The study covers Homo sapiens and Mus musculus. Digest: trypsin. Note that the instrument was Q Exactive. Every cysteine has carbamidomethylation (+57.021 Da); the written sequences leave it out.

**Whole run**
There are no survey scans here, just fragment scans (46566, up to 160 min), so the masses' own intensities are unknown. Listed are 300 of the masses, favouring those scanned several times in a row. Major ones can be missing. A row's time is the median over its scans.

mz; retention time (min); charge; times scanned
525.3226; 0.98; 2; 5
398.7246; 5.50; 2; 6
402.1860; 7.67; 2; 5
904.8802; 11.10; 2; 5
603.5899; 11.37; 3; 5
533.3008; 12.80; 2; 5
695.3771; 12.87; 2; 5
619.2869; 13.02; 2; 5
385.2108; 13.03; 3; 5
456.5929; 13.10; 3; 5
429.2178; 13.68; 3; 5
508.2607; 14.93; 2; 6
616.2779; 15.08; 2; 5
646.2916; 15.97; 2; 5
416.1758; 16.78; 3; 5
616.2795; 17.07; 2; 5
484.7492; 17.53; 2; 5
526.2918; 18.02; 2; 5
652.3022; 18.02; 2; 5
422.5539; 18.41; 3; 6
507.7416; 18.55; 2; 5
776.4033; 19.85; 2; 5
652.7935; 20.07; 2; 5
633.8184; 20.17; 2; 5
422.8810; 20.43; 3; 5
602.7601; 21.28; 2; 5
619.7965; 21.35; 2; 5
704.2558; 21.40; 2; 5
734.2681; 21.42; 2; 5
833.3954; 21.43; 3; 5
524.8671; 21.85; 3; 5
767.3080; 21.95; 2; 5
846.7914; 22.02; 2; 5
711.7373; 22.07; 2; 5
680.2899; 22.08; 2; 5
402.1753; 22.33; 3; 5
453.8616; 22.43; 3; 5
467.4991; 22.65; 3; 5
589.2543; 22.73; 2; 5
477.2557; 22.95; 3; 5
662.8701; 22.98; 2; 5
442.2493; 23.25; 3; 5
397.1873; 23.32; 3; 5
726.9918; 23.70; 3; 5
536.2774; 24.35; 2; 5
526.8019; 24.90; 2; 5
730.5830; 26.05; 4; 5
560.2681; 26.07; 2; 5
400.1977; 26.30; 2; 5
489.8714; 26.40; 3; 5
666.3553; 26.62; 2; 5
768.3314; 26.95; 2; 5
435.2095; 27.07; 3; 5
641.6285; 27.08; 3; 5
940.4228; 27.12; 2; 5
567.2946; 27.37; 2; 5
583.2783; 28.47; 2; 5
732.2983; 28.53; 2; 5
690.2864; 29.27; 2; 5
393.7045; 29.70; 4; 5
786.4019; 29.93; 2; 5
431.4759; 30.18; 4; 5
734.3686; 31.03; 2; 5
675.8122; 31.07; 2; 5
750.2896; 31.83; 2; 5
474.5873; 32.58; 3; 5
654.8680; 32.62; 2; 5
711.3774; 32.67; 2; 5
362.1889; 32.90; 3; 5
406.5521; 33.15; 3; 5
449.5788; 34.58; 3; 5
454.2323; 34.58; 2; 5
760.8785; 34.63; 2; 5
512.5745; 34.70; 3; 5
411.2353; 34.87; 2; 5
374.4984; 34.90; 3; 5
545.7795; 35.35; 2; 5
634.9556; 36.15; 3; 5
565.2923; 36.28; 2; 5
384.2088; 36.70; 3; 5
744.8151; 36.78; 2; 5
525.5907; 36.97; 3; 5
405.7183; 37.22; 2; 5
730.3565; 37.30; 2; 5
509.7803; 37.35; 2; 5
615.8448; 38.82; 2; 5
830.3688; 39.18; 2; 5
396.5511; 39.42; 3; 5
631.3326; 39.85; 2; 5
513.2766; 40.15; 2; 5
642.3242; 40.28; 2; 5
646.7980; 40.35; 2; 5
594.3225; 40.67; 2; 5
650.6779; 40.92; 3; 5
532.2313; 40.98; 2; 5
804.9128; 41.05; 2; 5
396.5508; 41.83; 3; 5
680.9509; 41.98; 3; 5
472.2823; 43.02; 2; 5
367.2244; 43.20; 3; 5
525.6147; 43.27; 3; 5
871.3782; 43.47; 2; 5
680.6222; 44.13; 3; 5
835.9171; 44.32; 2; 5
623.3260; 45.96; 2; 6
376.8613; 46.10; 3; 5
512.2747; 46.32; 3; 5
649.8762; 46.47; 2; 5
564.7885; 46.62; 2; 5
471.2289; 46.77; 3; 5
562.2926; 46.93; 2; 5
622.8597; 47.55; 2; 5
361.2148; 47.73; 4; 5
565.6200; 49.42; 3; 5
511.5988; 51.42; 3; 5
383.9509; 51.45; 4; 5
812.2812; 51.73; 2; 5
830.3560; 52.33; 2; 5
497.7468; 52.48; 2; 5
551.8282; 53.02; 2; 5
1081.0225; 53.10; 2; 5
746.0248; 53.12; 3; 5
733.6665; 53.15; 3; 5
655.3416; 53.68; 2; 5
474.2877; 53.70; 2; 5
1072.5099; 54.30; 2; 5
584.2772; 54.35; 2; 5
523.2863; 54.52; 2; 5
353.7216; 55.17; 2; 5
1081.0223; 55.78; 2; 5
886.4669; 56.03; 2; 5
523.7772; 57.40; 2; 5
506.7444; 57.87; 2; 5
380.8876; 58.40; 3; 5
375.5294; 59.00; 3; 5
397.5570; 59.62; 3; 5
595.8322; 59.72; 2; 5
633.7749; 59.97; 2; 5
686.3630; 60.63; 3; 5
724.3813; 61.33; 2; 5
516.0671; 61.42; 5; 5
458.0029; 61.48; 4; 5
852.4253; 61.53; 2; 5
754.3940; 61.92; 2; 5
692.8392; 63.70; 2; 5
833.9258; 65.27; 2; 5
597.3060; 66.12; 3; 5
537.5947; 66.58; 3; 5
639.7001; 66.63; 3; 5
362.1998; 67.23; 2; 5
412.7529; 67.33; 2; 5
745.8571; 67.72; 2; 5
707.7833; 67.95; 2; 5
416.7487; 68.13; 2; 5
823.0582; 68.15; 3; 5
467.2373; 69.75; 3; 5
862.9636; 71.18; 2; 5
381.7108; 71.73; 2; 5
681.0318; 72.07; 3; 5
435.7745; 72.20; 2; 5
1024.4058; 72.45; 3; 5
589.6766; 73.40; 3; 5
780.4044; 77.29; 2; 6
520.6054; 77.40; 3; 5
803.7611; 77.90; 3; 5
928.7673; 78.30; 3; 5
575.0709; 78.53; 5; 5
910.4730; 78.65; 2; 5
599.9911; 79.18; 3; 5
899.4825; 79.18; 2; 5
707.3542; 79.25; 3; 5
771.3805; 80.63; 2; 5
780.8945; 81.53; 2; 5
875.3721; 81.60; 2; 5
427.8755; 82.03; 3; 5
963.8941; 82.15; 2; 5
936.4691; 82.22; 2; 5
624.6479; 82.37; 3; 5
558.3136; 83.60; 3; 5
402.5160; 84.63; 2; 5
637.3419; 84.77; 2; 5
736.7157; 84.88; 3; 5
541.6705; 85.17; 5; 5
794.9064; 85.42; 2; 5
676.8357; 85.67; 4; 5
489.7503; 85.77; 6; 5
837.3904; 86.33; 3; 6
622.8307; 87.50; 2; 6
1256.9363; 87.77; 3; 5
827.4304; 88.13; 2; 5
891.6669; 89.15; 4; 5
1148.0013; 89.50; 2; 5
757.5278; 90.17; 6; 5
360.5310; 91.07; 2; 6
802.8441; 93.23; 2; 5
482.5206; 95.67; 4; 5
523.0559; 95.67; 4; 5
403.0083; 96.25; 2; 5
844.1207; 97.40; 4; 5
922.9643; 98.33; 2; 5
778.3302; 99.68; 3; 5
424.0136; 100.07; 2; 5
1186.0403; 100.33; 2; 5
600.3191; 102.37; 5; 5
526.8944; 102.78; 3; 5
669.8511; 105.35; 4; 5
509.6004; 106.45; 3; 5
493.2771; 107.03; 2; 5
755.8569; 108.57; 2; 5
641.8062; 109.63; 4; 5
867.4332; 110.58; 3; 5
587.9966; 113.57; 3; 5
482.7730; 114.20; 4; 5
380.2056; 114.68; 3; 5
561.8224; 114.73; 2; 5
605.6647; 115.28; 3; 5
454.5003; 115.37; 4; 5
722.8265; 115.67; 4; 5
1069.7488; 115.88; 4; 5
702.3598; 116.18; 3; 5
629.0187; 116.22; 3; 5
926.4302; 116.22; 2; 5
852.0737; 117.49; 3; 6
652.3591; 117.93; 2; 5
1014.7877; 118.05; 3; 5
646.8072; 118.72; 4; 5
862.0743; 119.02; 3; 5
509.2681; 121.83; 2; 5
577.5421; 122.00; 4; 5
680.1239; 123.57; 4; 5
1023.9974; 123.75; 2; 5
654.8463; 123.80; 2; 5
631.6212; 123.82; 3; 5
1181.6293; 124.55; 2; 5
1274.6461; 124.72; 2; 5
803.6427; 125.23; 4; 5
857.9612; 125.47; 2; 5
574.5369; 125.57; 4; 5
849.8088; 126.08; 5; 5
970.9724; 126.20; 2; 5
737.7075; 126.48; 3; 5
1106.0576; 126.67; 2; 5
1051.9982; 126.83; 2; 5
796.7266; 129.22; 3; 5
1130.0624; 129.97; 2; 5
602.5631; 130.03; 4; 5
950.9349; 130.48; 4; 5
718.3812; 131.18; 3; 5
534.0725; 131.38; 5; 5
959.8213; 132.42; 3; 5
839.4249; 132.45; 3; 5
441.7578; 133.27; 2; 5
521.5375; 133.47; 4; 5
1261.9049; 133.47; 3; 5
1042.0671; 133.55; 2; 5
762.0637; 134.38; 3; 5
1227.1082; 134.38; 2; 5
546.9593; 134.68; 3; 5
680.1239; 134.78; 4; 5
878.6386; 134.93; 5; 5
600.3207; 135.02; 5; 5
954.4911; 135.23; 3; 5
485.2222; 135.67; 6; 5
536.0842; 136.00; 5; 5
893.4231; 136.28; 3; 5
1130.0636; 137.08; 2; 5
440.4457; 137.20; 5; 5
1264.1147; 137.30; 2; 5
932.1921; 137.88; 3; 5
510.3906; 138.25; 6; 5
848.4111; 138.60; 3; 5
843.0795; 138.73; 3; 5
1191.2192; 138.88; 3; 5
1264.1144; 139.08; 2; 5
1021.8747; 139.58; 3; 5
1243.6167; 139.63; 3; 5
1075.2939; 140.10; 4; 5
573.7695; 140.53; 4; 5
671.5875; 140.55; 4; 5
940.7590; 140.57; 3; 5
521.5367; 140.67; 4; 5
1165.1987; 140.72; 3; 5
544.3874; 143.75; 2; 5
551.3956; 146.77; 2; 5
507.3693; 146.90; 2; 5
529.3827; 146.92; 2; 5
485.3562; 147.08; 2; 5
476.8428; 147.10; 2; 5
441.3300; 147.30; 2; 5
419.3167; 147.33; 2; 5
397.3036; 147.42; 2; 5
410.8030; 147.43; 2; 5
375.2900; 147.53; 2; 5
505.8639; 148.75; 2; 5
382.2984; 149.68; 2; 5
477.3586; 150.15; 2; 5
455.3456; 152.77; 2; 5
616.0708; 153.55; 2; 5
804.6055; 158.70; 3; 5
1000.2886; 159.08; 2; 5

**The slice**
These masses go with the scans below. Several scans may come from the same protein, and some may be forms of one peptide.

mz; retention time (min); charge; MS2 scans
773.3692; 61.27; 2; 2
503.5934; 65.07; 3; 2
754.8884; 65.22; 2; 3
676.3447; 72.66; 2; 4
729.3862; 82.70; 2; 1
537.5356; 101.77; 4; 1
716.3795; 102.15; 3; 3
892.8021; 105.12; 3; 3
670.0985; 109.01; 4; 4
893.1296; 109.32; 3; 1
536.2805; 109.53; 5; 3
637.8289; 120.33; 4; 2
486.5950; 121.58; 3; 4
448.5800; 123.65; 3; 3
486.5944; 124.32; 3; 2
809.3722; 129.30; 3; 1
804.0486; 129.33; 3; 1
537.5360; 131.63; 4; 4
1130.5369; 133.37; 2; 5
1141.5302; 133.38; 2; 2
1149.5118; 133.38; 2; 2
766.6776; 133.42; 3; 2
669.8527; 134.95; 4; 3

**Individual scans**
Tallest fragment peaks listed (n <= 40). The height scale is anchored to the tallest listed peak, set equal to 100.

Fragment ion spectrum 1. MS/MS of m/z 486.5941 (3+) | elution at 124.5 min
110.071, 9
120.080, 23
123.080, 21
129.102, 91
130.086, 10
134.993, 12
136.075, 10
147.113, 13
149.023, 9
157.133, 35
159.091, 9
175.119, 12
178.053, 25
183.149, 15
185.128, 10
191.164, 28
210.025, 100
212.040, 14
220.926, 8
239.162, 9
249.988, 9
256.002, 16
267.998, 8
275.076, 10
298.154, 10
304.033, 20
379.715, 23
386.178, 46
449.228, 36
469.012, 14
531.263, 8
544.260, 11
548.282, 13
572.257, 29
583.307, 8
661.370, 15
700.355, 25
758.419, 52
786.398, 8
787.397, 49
Fragment annotation:
147.113 → y1+
548.282 → y4+
661.370 → y5+
758.419 → y6+
379.715 → y6++
386.178 → b3+
572.257 → b4+
700.355 → b5+
129.102 → y1-H2O+
130.086 → y1-NH3+
531.263 → y4-NH3+
544.260 → a4+
159.091 → imm. W
Likeliest peptide: NRDWKPLQCLK
How sure: 99%
Also possible: n/a
Source protein: Clustered mitochondria protein homolog (Cluh, Q5SW19, Mus musculus)

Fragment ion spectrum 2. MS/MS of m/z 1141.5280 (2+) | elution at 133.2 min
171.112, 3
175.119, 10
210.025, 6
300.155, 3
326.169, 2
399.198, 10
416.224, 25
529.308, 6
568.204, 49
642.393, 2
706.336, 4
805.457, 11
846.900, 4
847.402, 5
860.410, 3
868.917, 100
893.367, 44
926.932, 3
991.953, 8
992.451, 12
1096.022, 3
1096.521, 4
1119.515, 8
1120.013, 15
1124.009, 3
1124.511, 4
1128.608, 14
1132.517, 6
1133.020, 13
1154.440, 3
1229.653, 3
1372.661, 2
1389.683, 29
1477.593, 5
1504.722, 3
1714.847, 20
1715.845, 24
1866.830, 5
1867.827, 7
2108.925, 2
Fragment annotation:
175.119 → y1+
416.224 → y4+
529.308 → y5+
642.393 → y6+
805.457 → y7+
1128.608 → y10+
1229.653 → y11+
1389.683 → y12+
1504.722 → y13+
1714.847 → y15+
991.953 → y17++
171.112 → b2+
300.155 → b3+
568.204 → b5+
893.367 → b8+
1154.440 → b10+
1477.593 → b13+
1866.830 → b16+
399.198 → y4-NH3+
1372.661 → y12-NH3+
1132.517 → p-H2O++
1133.020 → p-NH3++
326.169 → internal PID
992.451 → y17++ M+1
1715.845 → y15+ M+1
1867.827 → b16+ M+1
Likeliest peptide: GLEMDPIDCTPPEYILPGSR + a sodium ion in place of a proton (+21.982 Da) (site open)
How sure: 90%
Also possible: n/a
Source protein: Clustered mitochondria protein homolog (Cluh, Q5SW19, Mus musculus)

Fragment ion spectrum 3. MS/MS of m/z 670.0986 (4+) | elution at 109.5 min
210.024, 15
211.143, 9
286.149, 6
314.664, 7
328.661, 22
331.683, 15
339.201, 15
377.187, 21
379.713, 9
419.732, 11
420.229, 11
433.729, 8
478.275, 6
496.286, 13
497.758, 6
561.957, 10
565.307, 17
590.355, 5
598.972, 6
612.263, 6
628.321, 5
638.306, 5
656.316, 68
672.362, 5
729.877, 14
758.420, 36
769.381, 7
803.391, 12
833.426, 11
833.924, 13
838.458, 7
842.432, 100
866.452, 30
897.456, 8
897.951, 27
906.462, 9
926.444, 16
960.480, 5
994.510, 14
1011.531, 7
Fragment annotation:
420.229 → y3+
758.420 → y6+
379.713 → y6++
672.362 → y10++
729.877 → y11++
842.432 → y13++
561.957 → y13+++
906.462 → y14++
1011.531 → y16++
286.149 → b2+
496.286 → b4+
656.316 → b5+
328.661 → b5++
377.187 → b6++
866.452 → b7+
433.729 → b7++
994.510 → b8+
497.758 → b8++
803.391 → b13++
960.480 → b15++
833.426 → y13-H2O++
833.924 → y13-NH3++
897.456 → y14-H2O++
897.951 → y14-NH3++
478.275 → b4-H2O+
638.306 → b5-H2O+
628.321 → a5+
838.458 → a7+
211.143 → internal PL
339.201 → internal PLQ
Likeliest peptide: ERPLCPLQPQN(deam)RDWKPLQCLK
How sure: 95%
Also possible: n/a
Source protein: Clustered mitochondria protein homolog (Cluh, Q5SW19, Mus musculus)

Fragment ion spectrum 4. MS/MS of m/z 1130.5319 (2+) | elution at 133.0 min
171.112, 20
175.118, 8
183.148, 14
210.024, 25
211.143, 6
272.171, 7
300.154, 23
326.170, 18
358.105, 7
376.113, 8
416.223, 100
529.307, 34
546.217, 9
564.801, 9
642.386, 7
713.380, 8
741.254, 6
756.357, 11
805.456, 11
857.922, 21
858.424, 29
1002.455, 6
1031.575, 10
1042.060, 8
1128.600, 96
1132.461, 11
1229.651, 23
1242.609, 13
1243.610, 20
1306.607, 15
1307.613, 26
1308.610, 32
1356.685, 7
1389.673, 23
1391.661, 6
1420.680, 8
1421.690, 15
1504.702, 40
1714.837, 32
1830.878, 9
Relative to scan 2, the neutral mass is about 21.99 Da lighter. Recurring here: scan 2's y5+, y6+, y7+, y10+, y11+, y12+, y13+ and y15+. Shifted by that mass: that scan's b5+ to 546.217, b10+ to 1132.461.
Fragment annotation:
175.118 → y1+
416.223 → y4+
529.307 → y5+
642.386 → y6+
805.456 → y7+
1128.600 → y10+
564.801 → y10++
1229.651 → y11+
1389.673 → y12+
1504.702 → y13+
1714.837 → y15+
857.922 → y15++
171.112 → b2+
300.154 → b3+
546.217 → b5+
756.357 → b7+
1132.461 → b10+
183.148 → internal PI-CO
211.143 → internal PI
326.170 → internal DPI
358.105 → internal EMD-H2O
376.113 → internal EMD
713.380 → internal PPEYIL
858.424 → y15++ M+1
Likeliest peptide: GLEMDPIDCTPPEYILPGSR
How sure: 99%
Also possible: n/a
Source protein: Clustered mitochondria protein homolog (Cluh, Q5SW19, Mus musculus)

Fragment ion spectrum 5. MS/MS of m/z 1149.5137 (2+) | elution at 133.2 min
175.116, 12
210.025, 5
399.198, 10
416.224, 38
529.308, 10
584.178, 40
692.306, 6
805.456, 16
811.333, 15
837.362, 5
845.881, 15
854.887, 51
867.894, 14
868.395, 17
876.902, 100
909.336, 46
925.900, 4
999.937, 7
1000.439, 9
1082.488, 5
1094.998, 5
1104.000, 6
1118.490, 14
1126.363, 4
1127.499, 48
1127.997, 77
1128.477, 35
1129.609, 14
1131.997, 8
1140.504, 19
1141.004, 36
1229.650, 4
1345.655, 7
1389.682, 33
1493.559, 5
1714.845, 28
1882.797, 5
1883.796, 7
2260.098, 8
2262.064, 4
Fragment annotation:
175.116 → y1+
416.224 → y4+
529.308 → y5+
805.456 → y7+
1229.650 → y11+
1389.682 → y12+
1714.845 → y15+
999.937 → y17++
584.178 → b5+
909.336 → b8+
1493.559 → b13+
1882.797 → b16+
399.198 → y4-NH3+
925.900 → y16-NH3++
1140.504 → p-H2O++
1141.004 → p-NH3++
1000.439 → y17++ M+1
1883.796 → b16+ M+1
Likeliest peptide: GLEMDPIDCTPPEYILPGSR and a potassium ion in place of a proton (+37.956 Da), position not fixed by the fragments
How sure: 40%
Also possible: n/a
Source protein: Clustered mitochondria protein homolog (Cluh, Q5SW19, Mus musculus), if the peptide is right

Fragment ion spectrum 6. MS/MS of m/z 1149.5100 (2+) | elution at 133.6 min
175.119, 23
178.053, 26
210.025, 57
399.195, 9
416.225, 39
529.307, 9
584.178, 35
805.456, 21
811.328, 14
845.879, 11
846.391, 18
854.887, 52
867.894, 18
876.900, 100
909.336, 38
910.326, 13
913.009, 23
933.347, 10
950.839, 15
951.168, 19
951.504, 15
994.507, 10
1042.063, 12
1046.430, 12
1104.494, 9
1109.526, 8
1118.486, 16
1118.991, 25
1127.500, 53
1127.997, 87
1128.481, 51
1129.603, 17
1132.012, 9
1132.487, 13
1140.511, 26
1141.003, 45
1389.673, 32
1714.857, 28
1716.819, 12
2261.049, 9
Fragment annotation:
175.119 → y1+
416.225 → y4+
529.307 → y5+
805.456 → y7+
1389.673 → y12+
1714.857 → y15+
584.178 → b5+
909.336 → b8+
399.195 → y4-NH3+
1140.511 → p-H2O++
1141.003 → p-NH3++
Likeliest peptide: GLEMDPIDCTPPEYILPGSR, carrying a calcium ion in place of two protons (+37.947 Da) at an undetermined site
How sure: 40%
Also possible: n/a
Source protein: Clustered mitochondria protein homolog (Cluh, Q5SW19, Mus musculus), if the peptide is right

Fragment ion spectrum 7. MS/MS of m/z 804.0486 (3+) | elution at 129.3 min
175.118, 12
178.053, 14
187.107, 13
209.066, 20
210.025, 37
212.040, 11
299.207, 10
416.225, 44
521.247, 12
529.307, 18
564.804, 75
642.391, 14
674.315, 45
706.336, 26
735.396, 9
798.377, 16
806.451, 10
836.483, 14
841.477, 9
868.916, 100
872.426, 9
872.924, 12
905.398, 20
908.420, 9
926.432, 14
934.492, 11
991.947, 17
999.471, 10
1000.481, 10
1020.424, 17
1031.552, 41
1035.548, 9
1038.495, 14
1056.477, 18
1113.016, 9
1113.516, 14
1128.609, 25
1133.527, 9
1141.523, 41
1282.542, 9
Fragment annotation: none made
Likeliest peptide: no reliable match

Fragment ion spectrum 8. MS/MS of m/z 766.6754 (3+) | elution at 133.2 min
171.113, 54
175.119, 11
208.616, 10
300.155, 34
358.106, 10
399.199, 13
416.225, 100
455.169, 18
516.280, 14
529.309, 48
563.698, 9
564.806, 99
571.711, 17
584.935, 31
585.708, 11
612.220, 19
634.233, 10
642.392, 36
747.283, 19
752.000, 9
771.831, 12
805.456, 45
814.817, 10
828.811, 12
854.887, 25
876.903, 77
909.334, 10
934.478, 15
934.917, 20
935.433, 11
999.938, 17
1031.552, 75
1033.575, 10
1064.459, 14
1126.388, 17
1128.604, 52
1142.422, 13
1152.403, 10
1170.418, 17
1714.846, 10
Against scan 4, this peptide measures about 37.96 Da heavier. The peaks in common include scan 4's b3+, y1+, y4+, y5+, y6+, y7+, y10+ and y10++. Moved by the same mass, divided by the ion's charge: scan 4's b10+ to 1170.418, y15++ to 876.903.
Fragment annotation:
175.119 → y1+
416.225 → y4+
208.616 → y4++
529.309 → y5+
642.392 → y6+
805.456 → y7+
1031.552 → y9+
516.280 → y9++
1128.604 → y10+
564.806 → y10++
771.831 → y13++
876.903 → y15++
999.938 → y17++
1064.459 → y18++
171.113 → b2+
300.155 → b3+
909.334 → b8+
1170.418 → b10+
399.199 → y4-NH3+
1152.403 → b10-H2O+
1142.422 → a10+
Likeliest peptide: GLEMDPIDCTPPEYILPGSR and a calcium ion in place of two protons (+37.947 Da), position not fixed by the fragments
How sure: 90%
Also possible: n/a
Source protein: Clustered mitochondria protein homolog (Cluh, Q5SW19, Mus musculus)

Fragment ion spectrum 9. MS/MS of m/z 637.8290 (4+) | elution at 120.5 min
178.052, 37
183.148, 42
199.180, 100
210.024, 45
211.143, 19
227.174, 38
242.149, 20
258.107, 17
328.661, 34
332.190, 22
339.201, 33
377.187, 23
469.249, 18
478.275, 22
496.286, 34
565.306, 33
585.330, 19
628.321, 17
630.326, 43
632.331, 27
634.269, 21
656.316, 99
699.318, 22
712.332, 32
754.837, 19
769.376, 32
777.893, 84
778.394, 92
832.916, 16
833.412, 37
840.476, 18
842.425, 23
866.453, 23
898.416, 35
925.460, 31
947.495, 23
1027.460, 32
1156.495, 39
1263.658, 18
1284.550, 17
Compared with scan 3, the neutral mass is about 129.08 Da lighter. Shared peaks include scan 3's b4+, b5+, b5++, b6++ and b7+. Shifted by that mass, divided by the ion's charge: scan 3's y13++ to 777.893 (y12++ here).
Fragment annotation:
630.326 → y5+
777.893 → y12++
496.286 → b4+
656.316 → b5+
328.661 → b5++
377.187 → b6++
866.453 → b7+
769.376 → y12-NH3++
832.916 → y13-H2O++
833.412 → y13-NH3++
478.275 → b4-H2O+
628.321 → a5+
339.201 → internal PLQ
778.394 → y12++ M+1
Likeliest peptide: ERPLCPLQPQNRDWKPLQCL
How sure: 90%
Also possible: n/a
Source protein: Clustered mitochondria protein homolog (Cluh, Q5SW19, Mus musculus)

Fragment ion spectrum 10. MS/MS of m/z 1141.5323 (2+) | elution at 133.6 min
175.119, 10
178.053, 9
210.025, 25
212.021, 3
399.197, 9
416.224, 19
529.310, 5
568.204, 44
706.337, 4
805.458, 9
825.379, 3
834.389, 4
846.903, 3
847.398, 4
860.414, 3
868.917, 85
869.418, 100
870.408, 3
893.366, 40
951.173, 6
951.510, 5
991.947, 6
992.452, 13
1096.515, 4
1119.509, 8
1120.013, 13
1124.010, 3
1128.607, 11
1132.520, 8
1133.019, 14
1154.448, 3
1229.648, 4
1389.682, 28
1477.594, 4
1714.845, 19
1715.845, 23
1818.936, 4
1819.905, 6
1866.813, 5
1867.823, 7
Fragment annotation:
175.119 → y1+
416.224 → y4+
529.310 → y5+
805.458 → y7+
1128.607 → y10+
1229.648 → y11+
1389.682 → y12+
1714.845 → y15+
991.947 → y17++
568.204 → b5+
893.366 → b8+
1154.448 → b10+
1477.594 → b13+
1866.813 → b16+
399.197 → y4-NH3+
1132.520 → p-H2O++
1133.019 → p-NH3++
992.452 → y17++ M+1
1715.845 → y15+ M+1
1867.823 → b16+ M+1
Likeliest peptide: GLEMDPIDCTPPEYILPGSR with a sodium ion in place of a proton (+21.982 Da); the site is not settled
How sure: 40%
Also possible: n/a
Source protein: Clustered mitochondria protein homolog (Cluh, Q5SW19, Mus musculus), if the peptide is right

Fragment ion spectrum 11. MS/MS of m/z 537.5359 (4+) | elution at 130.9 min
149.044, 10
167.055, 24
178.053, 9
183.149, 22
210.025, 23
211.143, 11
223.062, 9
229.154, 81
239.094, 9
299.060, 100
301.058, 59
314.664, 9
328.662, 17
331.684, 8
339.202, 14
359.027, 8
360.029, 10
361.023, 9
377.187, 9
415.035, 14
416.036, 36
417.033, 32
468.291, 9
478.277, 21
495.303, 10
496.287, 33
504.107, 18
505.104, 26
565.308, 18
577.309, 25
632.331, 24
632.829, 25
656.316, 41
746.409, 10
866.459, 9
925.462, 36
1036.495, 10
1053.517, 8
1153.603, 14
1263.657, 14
Compared with scan 9, this peptide measures about 401.17 Da lighter. Shared peaks include that scan's b4+, b5+, b5++, b6++ and b7+. Shifted by that mass, divided by the ion's charge: that scan's y5+ to 229.154 (y2+ here), y12++ to 577.309 (y9++ here).
Fragment annotation:
229.154 → y2+
1153.603 → y9+
577.309 → y9++
746.409 → y12++
496.287 → b4+
656.316 → b5+
328.662 → b5++
377.187 → b6++
866.459 → b7+
211.143 → y2-H2O+
1263.657 → y10-H2O+
632.331 → y10-H2O++
632.829 → y10-NH3++
478.277 → b4-H2O+
468.291 → a4+
339.202 → internal PLQ
Likeliest peptide: ERPLCPLQPQNRDWKPL
How sure: 90%
Also possible: n/a
Source protein: Clustered mitochondria protein homolog (Cluh, Q5SW19, Mus musculus)

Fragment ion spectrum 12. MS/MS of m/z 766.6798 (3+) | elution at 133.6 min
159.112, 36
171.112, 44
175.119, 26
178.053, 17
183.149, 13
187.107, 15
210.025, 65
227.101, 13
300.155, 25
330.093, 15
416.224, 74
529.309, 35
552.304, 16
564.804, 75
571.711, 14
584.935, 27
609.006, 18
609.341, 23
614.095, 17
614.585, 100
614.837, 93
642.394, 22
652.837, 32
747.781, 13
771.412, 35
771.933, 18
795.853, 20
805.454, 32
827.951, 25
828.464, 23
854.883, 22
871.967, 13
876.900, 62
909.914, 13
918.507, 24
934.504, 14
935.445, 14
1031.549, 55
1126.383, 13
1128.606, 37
Against scan 4, this peptide measures about 37.97 Da heavier. Shared peaks include that scan's b3+, y1+, y4+, y5+, y6+, y7+, y10+ and y10++. Moved by the same mass, divided by the ion's charge: that scan's y15++ to 876.900.
Fragment annotation:
175.119 → y1+
416.224 → y4+
529.309 → y5+
642.394 → y6+
805.454 → y7+
934.504 → y8+
1031.549 → y9+
1128.606 → y10+
564.804 → y10++
876.900 → y15++
171.112 → b2+
300.155 → b3+
227.101 → internal PE
Likeliest peptide: GLEMDPIDCTPPEYILPGSR, carrying a potassium ion in place of a proton (+37.956 Da) at an undetermined site
How sure: 90%
Also possible: n/a
Source protein: Clustered mitochondria protein homolog (Cluh, Q5SW19, Mus musculus)

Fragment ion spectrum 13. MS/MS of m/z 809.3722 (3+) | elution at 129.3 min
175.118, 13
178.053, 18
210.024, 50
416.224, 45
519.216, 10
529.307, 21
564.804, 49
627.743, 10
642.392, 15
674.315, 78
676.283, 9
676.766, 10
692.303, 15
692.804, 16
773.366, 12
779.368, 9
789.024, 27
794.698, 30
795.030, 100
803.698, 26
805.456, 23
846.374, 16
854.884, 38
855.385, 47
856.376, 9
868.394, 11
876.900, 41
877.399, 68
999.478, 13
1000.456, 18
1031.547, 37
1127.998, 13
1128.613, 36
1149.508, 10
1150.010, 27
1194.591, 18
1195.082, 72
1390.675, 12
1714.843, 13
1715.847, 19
Relative to scan 8, the neutral mass is about 128.09 Da heavier. Shared peaks include that scan's y1+, y4+, y5+, y6+, y7+, y9+, y10++ and y15++.
Fragment annotation:
175.118 → y1+
416.224 → y4+
529.307 → y5+
642.392 → y6+
805.456 → y7+
1031.547 → y9+
564.804 → y10++
876.900 → y15++
1149.508 → y20++
674.315 → b6+
519.216 → b9++
803.698 → p-NH3+++
877.399 → y15++ M+1
Likeliest peptide: KGLEMDPIDCTPPEYILPGSR with a calcium ion in place of two protons (+37.947 Da) (unlocalised)
How sure: 90%
Also possible: n/a
Source protein: Clustered mitochondria protein homolog (Cluh, Q5SW19, Mus musculus)

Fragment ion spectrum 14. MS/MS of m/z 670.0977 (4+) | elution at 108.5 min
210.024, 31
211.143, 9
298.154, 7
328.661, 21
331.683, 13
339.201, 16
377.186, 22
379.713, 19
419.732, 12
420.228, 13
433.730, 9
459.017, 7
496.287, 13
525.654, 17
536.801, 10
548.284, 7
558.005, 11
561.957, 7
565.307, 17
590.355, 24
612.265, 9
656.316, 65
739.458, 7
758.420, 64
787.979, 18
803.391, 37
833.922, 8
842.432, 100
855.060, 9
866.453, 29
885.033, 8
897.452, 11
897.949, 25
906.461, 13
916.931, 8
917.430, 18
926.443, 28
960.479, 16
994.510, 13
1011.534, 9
The same precursor as scan 3. Shared peaks include that scan's b15++, y3+, y6+, y6++, y13++, y13+++, y14++ and y16++.
Fragment annotation:
420.228 → y3+
548.284 → y4+
758.420 → y6+
379.713 → y6++
536.801 → y8++
842.432 → y13++
561.957 → y13+++
906.461 → y14++
1011.534 → y16++
496.287 → b4+
656.316 → b5+
328.661 → b5++
377.186 → b6++
866.453 → b7+
433.730 → b7++
994.510 → b8+
803.391 → b13++
960.479 → b15++
833.922 → y13-NH3++
897.452 → y14-H2O++
897.949 → y14-NH3++
211.143 → internal PL
339.201 → internal PLQ
Likeliest peptide: ERPLCPLQPQN(deam)RDWKPLQCLK
How sure: 65%
Also possible: ERPLCPLQPQ(deam)NRDWKPLQCLK [15%]
Source protein: Clustered mitochondria protein homolog (Cluh, Q5SW19, Mus musculus)

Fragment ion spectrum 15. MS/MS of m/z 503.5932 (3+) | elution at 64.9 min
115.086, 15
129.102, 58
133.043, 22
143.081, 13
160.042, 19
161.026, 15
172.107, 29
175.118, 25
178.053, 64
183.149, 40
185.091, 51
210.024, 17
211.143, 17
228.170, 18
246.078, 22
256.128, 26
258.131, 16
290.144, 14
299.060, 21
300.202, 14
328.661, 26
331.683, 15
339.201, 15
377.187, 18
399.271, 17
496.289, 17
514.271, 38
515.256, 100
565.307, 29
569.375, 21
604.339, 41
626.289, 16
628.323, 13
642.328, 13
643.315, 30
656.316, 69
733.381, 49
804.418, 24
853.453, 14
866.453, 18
Relative to scan 3, this peptide measures about 1168.61 Da lighter. The peaks in common include that scan's b4+, b5+, b5++, b6++ and b7+. Shifted by that mass, divided by the ion's charge: scan 3's y13++ to 258.131 (y4++ here).
Fragment annotation:
175.118 → y1+
290.144 → y2+
515.256 → y4+
258.131 → y4++
643.315 → y5+
853.453 → y7+
496.289 → b4+
656.316 → b5+
328.661 → b5++
377.187 → b6++
866.453 → b7+
626.289 → y5-NH3+
628.323 → a5+
339.201 → internal PLQ
133.043 → imm. C(cam)
Likeliest peptide: ERPLCPLQPQN(deam)R
How sure: 95%
Also possible: n/a
Source protein: Clustered mitochondria protein homolog (Cluh, Q5SW19, Mus musculus)

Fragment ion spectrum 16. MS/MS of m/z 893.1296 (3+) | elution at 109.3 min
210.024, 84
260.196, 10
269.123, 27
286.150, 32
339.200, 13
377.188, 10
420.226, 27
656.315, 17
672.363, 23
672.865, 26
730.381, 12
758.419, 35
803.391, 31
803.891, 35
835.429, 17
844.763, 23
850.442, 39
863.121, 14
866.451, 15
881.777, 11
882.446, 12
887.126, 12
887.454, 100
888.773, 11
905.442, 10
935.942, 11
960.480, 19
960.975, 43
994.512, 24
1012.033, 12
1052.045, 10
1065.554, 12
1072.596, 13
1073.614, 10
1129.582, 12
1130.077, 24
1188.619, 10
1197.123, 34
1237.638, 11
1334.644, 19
The same neutral mass as scan 3, in a different charge state and at about the same time. Shared peaks include scan 3's b6++, b7+, b8+, b13++, b15++, y3+, y6+ and y10++.
Fragment annotation:
260.196 → y2+
420.226 → y3+
758.419 → y6+
1072.596 → y8+
672.363 → y10++
286.150 → b2+
656.315 → b5+
377.188 → b6++
866.451 → b7+
994.512 → b8+
1334.644 → b11+
803.391 → b13++
960.480 → b15++
1065.554 → b17++
1129.582 → b18++
269.123 → b2-NH3+
887.126 → p-H2O+++
887.454 → p-NH3+++
339.200 → internal PLQ
672.865 → y10++ M+1
803.891 → b13++ M+1
960.975 → b15++ M+1
1130.077 → b18++ M+1
Likeliest peptide: ERPLCPLQPQN(deam)RDWKPLQCLK
How sure: 95%
Also possible: n/a
Source protein: Clustered mitochondria protein homolog (Cluh, Q5SW19, Mus musculus)

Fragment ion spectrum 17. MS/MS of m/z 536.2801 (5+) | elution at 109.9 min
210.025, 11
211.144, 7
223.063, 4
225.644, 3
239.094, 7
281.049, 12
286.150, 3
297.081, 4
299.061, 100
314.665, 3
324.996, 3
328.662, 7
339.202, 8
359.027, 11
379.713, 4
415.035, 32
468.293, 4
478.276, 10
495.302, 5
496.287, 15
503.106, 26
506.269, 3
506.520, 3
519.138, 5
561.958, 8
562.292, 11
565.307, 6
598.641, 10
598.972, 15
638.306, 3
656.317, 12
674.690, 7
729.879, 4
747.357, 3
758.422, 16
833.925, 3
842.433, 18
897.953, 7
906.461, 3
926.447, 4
Fragment annotation:
758.422 → y6+
379.713 → y6++
729.879 → y11++
842.433 → y13++
561.958 → y13+++
906.461 → y14++
674.690 → y16+++
286.150 → b2+
496.287 → b4+
656.317 → b5+
328.662 → b5++
833.925 → y13-NH3++
897.953 → y14-NH3++
478.276 → b4-H2O+
638.306 → b5-H2O+
468.293 → a4+
339.202 → internal PLQ
562.292 → y13+++ M+1
Likeliest peptide: ERPLCPLQPQN(deam)RDWKPLQCLK
How sure: 35%
Also possible: n/a
Source protein: Clustered mitochondria protein homolog (Cluh, Q5SW19, Mus musculus), if the peptide is right

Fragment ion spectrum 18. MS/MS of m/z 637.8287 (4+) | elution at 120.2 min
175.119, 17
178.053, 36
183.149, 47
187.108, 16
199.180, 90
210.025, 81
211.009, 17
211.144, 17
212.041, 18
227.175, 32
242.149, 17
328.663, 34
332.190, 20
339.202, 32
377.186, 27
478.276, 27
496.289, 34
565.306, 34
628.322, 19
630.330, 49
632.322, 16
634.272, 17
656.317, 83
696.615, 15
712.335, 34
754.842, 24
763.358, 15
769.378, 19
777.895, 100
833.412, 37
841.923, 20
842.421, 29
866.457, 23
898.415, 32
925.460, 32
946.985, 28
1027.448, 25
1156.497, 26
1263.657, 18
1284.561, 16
The same precursor as scan 9 and at about the same time. The peaks in common include scan 9's b4+, b5+, b5++, b6++, b7+, y5+ and y12++.
Fragment annotation:
630.330 → y5+
777.895 → y12++
841.923 → y13++
946.985 → y15++
496.289 → b4+
656.317 → b5+
328.663 → b5++
377.186 → b6++
866.457 → b7+
769.378 → y12-NH3++
833.412 → y13-NH3++
478.276 → b4-H2O+
628.322 → a5+
339.202 → internal PLQ
842.421 → y13++ M+1
Likeliest peptide: ERPLCPLQPQNRDWKPLQCL
How sure: 90%
Also possible: n/a
Source protein: Clustered mitochondria protein homolog (Cluh, Q5SW19, Mus musculus)

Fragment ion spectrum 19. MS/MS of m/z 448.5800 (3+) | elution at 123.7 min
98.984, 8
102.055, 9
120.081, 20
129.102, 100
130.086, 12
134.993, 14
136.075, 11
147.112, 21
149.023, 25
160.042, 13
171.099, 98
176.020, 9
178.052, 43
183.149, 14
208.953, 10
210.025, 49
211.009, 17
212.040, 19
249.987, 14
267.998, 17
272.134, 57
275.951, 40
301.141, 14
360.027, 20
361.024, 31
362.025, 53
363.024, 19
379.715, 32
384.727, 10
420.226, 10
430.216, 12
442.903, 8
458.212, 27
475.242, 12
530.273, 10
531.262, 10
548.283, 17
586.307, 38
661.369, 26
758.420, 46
Relative to scan 1, this peptide measures about 114.04 Da lighter. Shared peaks include that scan's y1+, y4+, y5+, y6+ and y6++. Shifted by that mass: scan 1's b3+ to 272.134 (b2+ here), b4+ to 458.212 (b3+ here), b5+ to 586.307 (b4+ here).
Fragment annotation:
147.112 → y1+
420.226 → y3+
548.283 → y4+
661.369 → y5+
758.420 → y6+
379.715 → y6++
272.134 → b2+
458.212 → b3+
586.307 → b4+
129.102 → y1-H2O+
130.086 → y1-NH3+
530.273 → y4-H2O+
531.262 → y4-NH3+
430.216 → a3+
442.903 → p-NH3+++
Likeliest peptide: RDWKPLQCLK
How sure: 99%
Also possible: n/a
Source protein: Clustered mitochondria protein homolog (Cluh, Q5SW19, Mus musculus)

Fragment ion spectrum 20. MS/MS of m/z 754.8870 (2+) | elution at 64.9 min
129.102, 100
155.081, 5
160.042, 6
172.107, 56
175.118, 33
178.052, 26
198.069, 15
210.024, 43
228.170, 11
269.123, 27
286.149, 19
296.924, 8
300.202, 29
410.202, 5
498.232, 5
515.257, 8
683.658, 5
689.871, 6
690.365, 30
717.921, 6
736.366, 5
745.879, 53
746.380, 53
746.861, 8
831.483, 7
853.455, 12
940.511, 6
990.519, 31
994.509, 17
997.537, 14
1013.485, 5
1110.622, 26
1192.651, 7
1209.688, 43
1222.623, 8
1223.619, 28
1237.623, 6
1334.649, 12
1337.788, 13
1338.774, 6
Fragment annotation:
175.118 → y1+
515.257 → y4+
853.455 → y7+
1013.485 → y8+
1223.619 → y10+
690.365 → y11++
286.149 → b2+
994.509 → b8+
1334.649 → b11+
498.232 → y4-NH3+
269.123 → b2-NH3+
745.879 → p-H2O++
746.380 → p-NH3++
Likeliest peptide: ERPLCPLQPQN(deam)R
How sure: 45%
Also possible: ERPLCPLQPQ(deam)NR [45%]
Source protein: Clustered mitochondria protein homolog (Cluh, Q5SW19, Mus musculus)

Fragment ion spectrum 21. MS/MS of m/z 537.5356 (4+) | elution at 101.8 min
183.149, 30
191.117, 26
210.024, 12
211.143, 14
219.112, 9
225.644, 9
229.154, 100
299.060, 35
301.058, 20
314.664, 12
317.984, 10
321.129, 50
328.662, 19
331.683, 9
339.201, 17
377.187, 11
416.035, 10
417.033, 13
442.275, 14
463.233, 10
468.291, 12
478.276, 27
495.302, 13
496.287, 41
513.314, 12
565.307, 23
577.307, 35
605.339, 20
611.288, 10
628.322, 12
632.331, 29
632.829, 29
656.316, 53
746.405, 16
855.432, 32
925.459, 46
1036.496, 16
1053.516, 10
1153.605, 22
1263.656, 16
Same precursor as scan 11, but 29 min earlier. Recurring here: scan 11's b4+, b5+, b5++, b6++, y2+, y9+, y9++ and y12++.
Fragment annotation:
229.154 → y2+
1153.605 → y9+
577.307 → y9++
746.405 → y12++
496.287 → b4+
656.316 → b5+
328.662 → b5++
377.187 → b6++
211.143 → y2-H2O+
1263.656 → y10-H2O+
632.331 → y10-H2O++
632.829 → y10-NH3++
478.276 → b4-H2O+
468.291 → a4+
628.322 → a5+
339.201 → internal PLQ
611.288 → internal PQNRD
Likeliest peptide: ERPLCPLQPQNRDWKPL
How sure: 90%
Also possible: n/a
Source protein: Clustered mitochondria protein homolog (Cluh, Q5SW19, Mus musculus)

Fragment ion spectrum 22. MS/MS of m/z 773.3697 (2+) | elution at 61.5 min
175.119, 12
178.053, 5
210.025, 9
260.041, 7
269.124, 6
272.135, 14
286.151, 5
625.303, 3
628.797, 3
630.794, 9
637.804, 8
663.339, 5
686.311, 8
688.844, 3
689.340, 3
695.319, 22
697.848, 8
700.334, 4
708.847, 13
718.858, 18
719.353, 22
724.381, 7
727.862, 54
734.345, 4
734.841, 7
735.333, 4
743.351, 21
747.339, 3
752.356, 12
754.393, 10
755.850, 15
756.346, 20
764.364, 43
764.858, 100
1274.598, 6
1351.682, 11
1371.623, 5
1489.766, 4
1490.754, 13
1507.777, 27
Fragment annotation: none made
Likeliest peptide: unknown

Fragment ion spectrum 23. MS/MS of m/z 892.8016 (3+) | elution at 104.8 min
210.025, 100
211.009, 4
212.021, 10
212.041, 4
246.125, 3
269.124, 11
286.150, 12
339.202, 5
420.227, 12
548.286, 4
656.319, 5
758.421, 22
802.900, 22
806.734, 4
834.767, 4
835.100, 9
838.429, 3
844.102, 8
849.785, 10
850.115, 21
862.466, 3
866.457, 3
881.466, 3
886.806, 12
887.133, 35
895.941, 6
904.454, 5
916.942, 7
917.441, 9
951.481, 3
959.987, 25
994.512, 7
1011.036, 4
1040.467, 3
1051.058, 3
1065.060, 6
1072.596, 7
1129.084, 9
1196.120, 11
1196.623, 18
Compared with scan 3, this peptide measures about 0.98 Da lighter. Recurring here: that scan's b2+, b5+, b7+, b8+, y3+ and y6+. Moved by the same mass, divided by the ion's charge: scan 3's b13++ to 802.900, b15++ to 959.987, y16++ to 1011.036.
Fragment annotation:
420.227 → y3+
548.286 → y4+
758.421 → y6+
1072.596 → y8+
1011.036 → y16++
1196.120 → y19++
849.785 → y20+++
286.150 → b2+
656.319 → b5+
866.457 → b7+
994.512 → b8+
802.900 → b13++
895.941 → b14++
959.987 → b15++
1065.060 → b17++
1129.084 → b18++
269.124 → b2-NH3+
951.481 → b15-NH3++
339.202 → internal PLQ
850.115 → y20+++ M+1
1196.623 → y19++ M+1
Likeliest peptide: ERPLCPLQPQNRDWKPLQCLK
How sure: 90%
Also possible: n/a
Source protein: Clustered mitochondria protein homolog (Cluh, Q5SW19, Mus musculus)

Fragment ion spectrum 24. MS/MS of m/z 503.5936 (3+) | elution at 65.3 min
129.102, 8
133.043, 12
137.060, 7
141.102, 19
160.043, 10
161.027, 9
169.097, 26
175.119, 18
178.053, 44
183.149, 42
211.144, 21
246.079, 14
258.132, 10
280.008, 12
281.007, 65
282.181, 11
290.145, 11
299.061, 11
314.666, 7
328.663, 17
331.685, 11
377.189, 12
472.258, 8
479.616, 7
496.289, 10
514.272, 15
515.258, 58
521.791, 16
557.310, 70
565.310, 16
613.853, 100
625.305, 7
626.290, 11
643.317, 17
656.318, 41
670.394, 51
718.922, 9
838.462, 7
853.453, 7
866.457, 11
The same precursor as scan 15 and at about the same time. The peaks in common include scan 15's b6++, b7+, y1+, y2+, y4+, y4++, y5+ and y7+.
Fragment annotation:
175.119 → y1+
290.145 → y2+
515.258 → y4+
258.132 → y4++
643.317 → y5+
853.453 → y7+
496.289 → b4+
656.318 → b5+
328.663 → b5++
377.189 → b6++
866.457 → b7+
626.290 → y5-NH3+
838.462 → a7+
133.043 → imm. C(cam)
Likeliest peptide: ERPLCPLQPQN(deam)R
How sure: 95%
Also possible: n/a
Source protein: Clustered mitochondria protein homolog (Cluh, Q5SW19, Mus musculus)

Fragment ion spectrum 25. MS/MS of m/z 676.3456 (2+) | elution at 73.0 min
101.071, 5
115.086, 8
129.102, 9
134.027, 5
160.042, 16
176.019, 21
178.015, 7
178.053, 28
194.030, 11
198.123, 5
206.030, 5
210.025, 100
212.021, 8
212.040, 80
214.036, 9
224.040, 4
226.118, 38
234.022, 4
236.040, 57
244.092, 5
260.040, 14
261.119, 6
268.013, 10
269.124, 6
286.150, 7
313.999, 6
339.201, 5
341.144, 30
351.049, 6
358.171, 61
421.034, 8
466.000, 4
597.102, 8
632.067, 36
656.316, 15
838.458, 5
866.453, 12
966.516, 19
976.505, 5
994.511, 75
Compared with scan 11, the neutral mass is about 795.44 Da lighter. Recurring here: scan 11's b5+ and b7+. Moved by the same mass: scan 11's y9+ to 358.171 (y3+ here).
Fragment annotation:
261.119 → y2+
358.171 → y3+
286.150 → b2+
656.316 → b5+
866.453 → b7+
994.511 → b8+
244.092 → y2-NH3+
341.144 → y3-NH3+
269.124 → b2-NH3+
976.505 → b8-H2O+
838.458 → a7+
966.516 → a8+
339.201 → internal PLQ
101.071 → imm. Q
Likeliest peptide: ERPLCPLQPQN
How sure: 99%
Also possible: n/a
Source protein: Clustered mitochondria protein homolog (Cluh, Q5SW19, Mus musculus)

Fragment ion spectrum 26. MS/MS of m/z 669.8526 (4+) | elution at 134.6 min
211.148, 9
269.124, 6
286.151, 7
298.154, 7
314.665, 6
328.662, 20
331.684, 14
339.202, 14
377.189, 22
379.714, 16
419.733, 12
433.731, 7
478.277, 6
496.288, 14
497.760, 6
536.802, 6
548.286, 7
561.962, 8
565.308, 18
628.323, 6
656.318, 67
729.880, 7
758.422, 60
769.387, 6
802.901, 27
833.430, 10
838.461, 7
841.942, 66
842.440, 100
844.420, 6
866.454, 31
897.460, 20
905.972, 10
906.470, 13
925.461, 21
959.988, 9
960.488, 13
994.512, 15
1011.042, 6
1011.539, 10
Same neutral mass as scan 23, at another charge, but 30 min later. Recurring here: scan 23's b5+, b7+, b8+, b13++, b15++, y4+, y6+ and y16++.
Fragment annotation:
548.286 → y4+
758.422 → y6+
379.714 → y6++
536.802 → y8++
841.942 → y13++
905.972 → y14++
1011.042 → y16++
286.151 → b2+
496.288 → b4+
656.318 → b5+
328.662 → b5++
377.189 → b6++
866.454 → b7+
433.731 → b7++
994.512 → b8+
497.760 → b8++
802.901 → b13++
959.988 → b15++
833.430 → y13-NH3++
897.460 → y14-NH3++
269.124 → b2-NH3+
478.277 → b4-H2O+
628.323 → a5+
838.461 → a7+
339.202 → internal PLQ
842.440 → y13++ M+1
906.470 → y14++ M+1
960.488 → b15++ M+1
1011.539 → y16++ M+1
Likeliest peptide: ERPLCPLQPQNRDWKPLQCLK
How sure: 90%
Also possible: n/a
Source protein: Clustered mitochondria protein homolog (Cluh, Q5SW19, Mus musculus)

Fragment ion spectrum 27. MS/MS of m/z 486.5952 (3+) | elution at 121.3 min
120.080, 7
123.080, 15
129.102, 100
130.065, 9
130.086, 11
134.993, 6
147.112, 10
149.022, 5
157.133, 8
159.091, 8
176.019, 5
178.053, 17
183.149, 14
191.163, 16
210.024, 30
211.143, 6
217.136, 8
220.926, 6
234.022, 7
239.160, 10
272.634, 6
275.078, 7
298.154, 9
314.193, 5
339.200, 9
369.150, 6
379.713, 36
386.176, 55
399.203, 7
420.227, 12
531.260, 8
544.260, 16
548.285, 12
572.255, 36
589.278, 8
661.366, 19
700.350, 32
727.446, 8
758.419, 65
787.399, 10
The same precursor as scan 1, but 3 min earlier. Recurring here: that scan's b3+, b4+, b5+, y1+, y4+, y5+, y6+ and y6++.
Fragment annotation:
147.112 → y1+
420.227 → y3+
548.285 → y4+
661.366 → y5+
758.419 → y6+
379.713 → y6++
386.176 → b3+
572.255 → b4+
700.350 → b5+
399.203 → b6++
129.102 → y1-H2O+
130.086 → y1-NH3+
531.260 → y4-NH3+
369.150 → b3-NH3+
544.260 → a4+
183.149 → internal PL-CO
211.143 → internal PL
339.200 → internal PLQ
159.091 → imm. W
Likeliest peptide: NRDWKPLQCLK
How sure: 99%
Also possible: n/a
Source protein: Clustered mitochondria protein homolog (Cluh, Q5SW19, Mus musculus)

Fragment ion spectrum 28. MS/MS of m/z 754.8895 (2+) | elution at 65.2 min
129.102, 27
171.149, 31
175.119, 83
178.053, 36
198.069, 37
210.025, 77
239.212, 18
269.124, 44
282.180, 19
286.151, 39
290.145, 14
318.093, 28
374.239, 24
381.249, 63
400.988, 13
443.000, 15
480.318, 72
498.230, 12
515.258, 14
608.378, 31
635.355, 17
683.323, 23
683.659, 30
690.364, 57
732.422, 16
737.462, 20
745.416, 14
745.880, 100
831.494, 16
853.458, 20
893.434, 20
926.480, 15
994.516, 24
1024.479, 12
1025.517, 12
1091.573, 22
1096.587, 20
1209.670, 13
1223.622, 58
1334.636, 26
Same neutral mass as scan 24, in a different charge state and at about the same time. The peaks in common include scan 24's y1+, y2+, y4+ and y7+.
Fragment annotation:
175.119 → y1+
290.145 → y2+
515.258 → y4+
853.458 → y7+
1223.622 → y10+
690.364 → y11++
286.151 → b2+
994.516 → b8+
1091.573 → b9+
498.230 → y4-NH3+
269.124 → b2-NH3+
745.880 → p-H2O++
Likeliest peptide: ERPLCPLQPQN(deam)R
How sure: 95%
Also possible: n/a
Source protein: Clustered mitochondria protein homolog (Cluh, Q5SW19, Mus musculus)

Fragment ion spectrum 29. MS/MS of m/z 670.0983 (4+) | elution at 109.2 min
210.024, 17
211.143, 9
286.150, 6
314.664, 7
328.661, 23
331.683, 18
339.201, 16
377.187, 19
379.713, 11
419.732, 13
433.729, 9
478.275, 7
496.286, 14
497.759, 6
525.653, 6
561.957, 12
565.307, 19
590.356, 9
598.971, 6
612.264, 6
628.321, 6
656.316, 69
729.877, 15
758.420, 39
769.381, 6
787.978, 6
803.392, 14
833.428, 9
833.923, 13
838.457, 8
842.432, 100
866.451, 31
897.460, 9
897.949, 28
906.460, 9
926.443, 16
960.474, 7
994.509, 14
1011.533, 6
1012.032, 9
Fragment annotation:
758.420 → y6+
379.713 → y6++
729.877 → y11++
842.432 → y13++
561.957 → y13+++
906.460 → y14++
1011.533 → y16++
286.150 → b2+
496.286 → b4+
656.316 → b5+
328.661 → b5++
377.187 → b6++
866.451 → b7+
433.729 → b7++
994.509 → b8+
497.759 → b8++
803.392 → b13++
960.474 → b15++
833.428 → y13-H2O++
833.923 → y13-NH3++
897.460 → y14-H2O++
897.949 → y14-NH3++
478.275 → b4-H2O+
628.321 → a5+
838.457 → a7+
211.143 → internal PL
339.201 → internal PLQ
1012.032 → y16++ M+1
Likeliest peptide: ERPLCPLQPQN(deam)RDWKPLQCLK
How sure: 35%
Also possible: n/a
Source protein: Clustered mitochondria protein homolog (Cluh, Q5SW19, Mus musculus), if the peptide is right

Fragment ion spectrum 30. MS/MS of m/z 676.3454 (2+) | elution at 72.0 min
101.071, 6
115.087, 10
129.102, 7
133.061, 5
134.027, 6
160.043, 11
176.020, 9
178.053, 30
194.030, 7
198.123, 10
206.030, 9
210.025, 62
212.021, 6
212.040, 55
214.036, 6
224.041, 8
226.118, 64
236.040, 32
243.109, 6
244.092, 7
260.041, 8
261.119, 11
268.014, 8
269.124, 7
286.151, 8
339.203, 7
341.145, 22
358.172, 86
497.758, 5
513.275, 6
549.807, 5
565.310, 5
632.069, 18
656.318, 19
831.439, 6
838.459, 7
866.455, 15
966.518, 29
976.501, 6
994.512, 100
Same precursor as scan 25. The peaks in common include that scan's b2+, b5+, b7+, b8+, y2+ and y3+.
Fragment annotation:
133.061 → y1+
261.119 → y2+
358.172 → y3+
286.151 → b2+
656.318 → b5+
866.455 → b7+
994.512 → b8+
497.758 → b8++
243.109 → y2-H2O+
244.092 → y2-NH3+
341.145 → y3-NH3+
269.124 → b2-NH3+
976.501 → b8-H2O+
838.459 → a7+
966.518 → a8+
339.203 → internal PLQ
101.071 → imm. Q
Likeliest peptide: ERPLCPLQPQN
How sure: 99%
Also possible: n/a
Source protein: Clustered mitochondria protein homolog (Cluh, Q5SW19, Mus musculus)

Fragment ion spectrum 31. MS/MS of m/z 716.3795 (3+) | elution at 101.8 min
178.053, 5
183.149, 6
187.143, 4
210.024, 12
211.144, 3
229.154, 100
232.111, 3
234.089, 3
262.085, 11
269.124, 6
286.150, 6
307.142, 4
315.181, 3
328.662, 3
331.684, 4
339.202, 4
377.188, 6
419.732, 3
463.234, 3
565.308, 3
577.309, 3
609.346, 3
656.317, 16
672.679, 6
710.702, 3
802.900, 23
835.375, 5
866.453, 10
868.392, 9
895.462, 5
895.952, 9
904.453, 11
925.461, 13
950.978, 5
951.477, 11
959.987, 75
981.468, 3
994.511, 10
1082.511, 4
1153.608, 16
Same neutral mass as scan 11, at another charge, but 29 min earlier. The peaks in common include that scan's b5+, b5++, b6++, b7+, y2+, y9+ and y9++.
Fragment annotation:
229.154 → y2+
1153.608 → y9+
577.309 → y9++
286.150 → b2+
656.317 → b5+
328.662 → b5++
377.188 → b6++
866.453 → b7+
994.511 → b8+
802.900 → b13++
959.987 → b15++
211.144 → y2-H2O+
269.124 → b2-NH3+
950.978 → b15-H2O++
951.477 → b15-NH3++
710.702 → p-NH3+++
315.181 → internal WK
339.202 → internal PLQ
Likeliest peptide: ERPLCPLQPQNRDWKPL
How sure: 99%
Also possible: n/a
Source protein: Clustered mitochondria protein homolog (Cluh, Q5SW19, Mus musculus)

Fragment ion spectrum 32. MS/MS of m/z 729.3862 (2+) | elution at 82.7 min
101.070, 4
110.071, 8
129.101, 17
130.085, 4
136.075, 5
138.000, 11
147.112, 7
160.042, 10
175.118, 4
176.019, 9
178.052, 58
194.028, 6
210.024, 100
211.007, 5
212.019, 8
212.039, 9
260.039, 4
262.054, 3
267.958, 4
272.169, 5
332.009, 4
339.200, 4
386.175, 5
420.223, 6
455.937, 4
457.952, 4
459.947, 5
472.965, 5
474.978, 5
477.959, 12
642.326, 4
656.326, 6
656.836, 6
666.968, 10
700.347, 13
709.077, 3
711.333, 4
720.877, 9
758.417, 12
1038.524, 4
The same neutral mass as scan 1, in a different charge state, but 42 min earlier. The peaks in common include scan 1's b3+, b5+, y1+ and y6+.
Fragment annotation:
147.112 → y1+
420.223 → y3+
758.417 → y6+
386.175 → b3+
700.347 → b5+
656.326 → b10++
129.101 → y1-H2O+
130.085 → y1-NH3+
101.070 → imm. Q
Likeliest peptide: NRDWKPLQCLK
How sure: 65%
Also possible: n/a
Source protein: Clustered mitochondria protein homolog (Cluh, Q5SW19, Mus musculus), if the peptide is right

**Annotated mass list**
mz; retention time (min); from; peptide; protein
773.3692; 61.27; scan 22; not assigned; -
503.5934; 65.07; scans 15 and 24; ERPLCPLQPQN(deam)R; Cluh
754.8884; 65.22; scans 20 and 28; ERPLCPLQPQN(deam)R; Cluh
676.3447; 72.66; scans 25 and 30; ERPLCPLQPQN; Cluh
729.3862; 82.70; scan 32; NRDWKPLQCLK (uncertain); Cluh, if the peptide is right
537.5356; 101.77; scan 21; ERPLCPLQPQNRDWKPL; Cluh
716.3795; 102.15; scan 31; ERPLCPLQPQNRDWKPL; Cluh
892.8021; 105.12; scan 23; ERPLCPLQPQNRDWKPLQCLK; Cluh
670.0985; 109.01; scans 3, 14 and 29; ERPLCPLQPQN(deam)RDWKPLQCLK; Cluh
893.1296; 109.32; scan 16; ERPLCPLQPQN(deam)RDWKPLQCLK; Cluh
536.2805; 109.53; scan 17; ERPLCPLQPQN(deam)RDWKPLQCLK (only a guess); Cluh, if the peptide is right
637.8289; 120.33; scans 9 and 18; ERPLCPLQPQNRDWKPLQCL; Cluh
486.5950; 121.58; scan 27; NRDWKPLQCLK; Cluh
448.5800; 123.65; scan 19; RDWKPLQCLK; Cluh
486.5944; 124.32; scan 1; NRDWKPLQCLK; Cluh
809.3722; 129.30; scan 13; KGLEMDPIDCTPPEYILPGSR and a calcium ion in place of two protons (+37.947 Da), position not fixed by the fragments; Cluh
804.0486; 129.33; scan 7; not assigned; -
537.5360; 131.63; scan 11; ERPLCPLQPQNRDWKPL; Cluh
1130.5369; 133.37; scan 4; GLEMDPIDCTPPEYILPGSR; Cluh
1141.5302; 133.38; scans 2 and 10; GLEMDPIDCTPPEYILPGSR with a sodium ion in place of a proton (+21.982 Da) (unlocalised); Cluh
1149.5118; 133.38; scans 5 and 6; GLEMDPIDCTPPEYILPGSR and a potassium ion in place of a proton (+37.956 Da), position not fixed by the fragments (only a guess); Cluh, if the peptide is right
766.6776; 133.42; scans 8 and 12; GLEMDPIDCTPPEYILPGSR plus a calcium ion in place of two protons (+37.947 Da), site not determined; Cluh
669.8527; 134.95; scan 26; ERPLCPLQPQNRDWKPLQCLK; Cluh

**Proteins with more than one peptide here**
- Scans 1, 2, 3, 4, 8, 9, 11, 12, 13, 14, 15, 16, 18, 19, 20, 21, 23, 24, 25, 26, 27, 28, 30 and 31: 9 peptides of Clustered mitochondria protein homolog (Cluh, Q5SW19, Mus musculus). These scans cover residues 175-216 of its 1315 residues. Scans 5, 6, 10, 17, 29 and 32 may belong here too.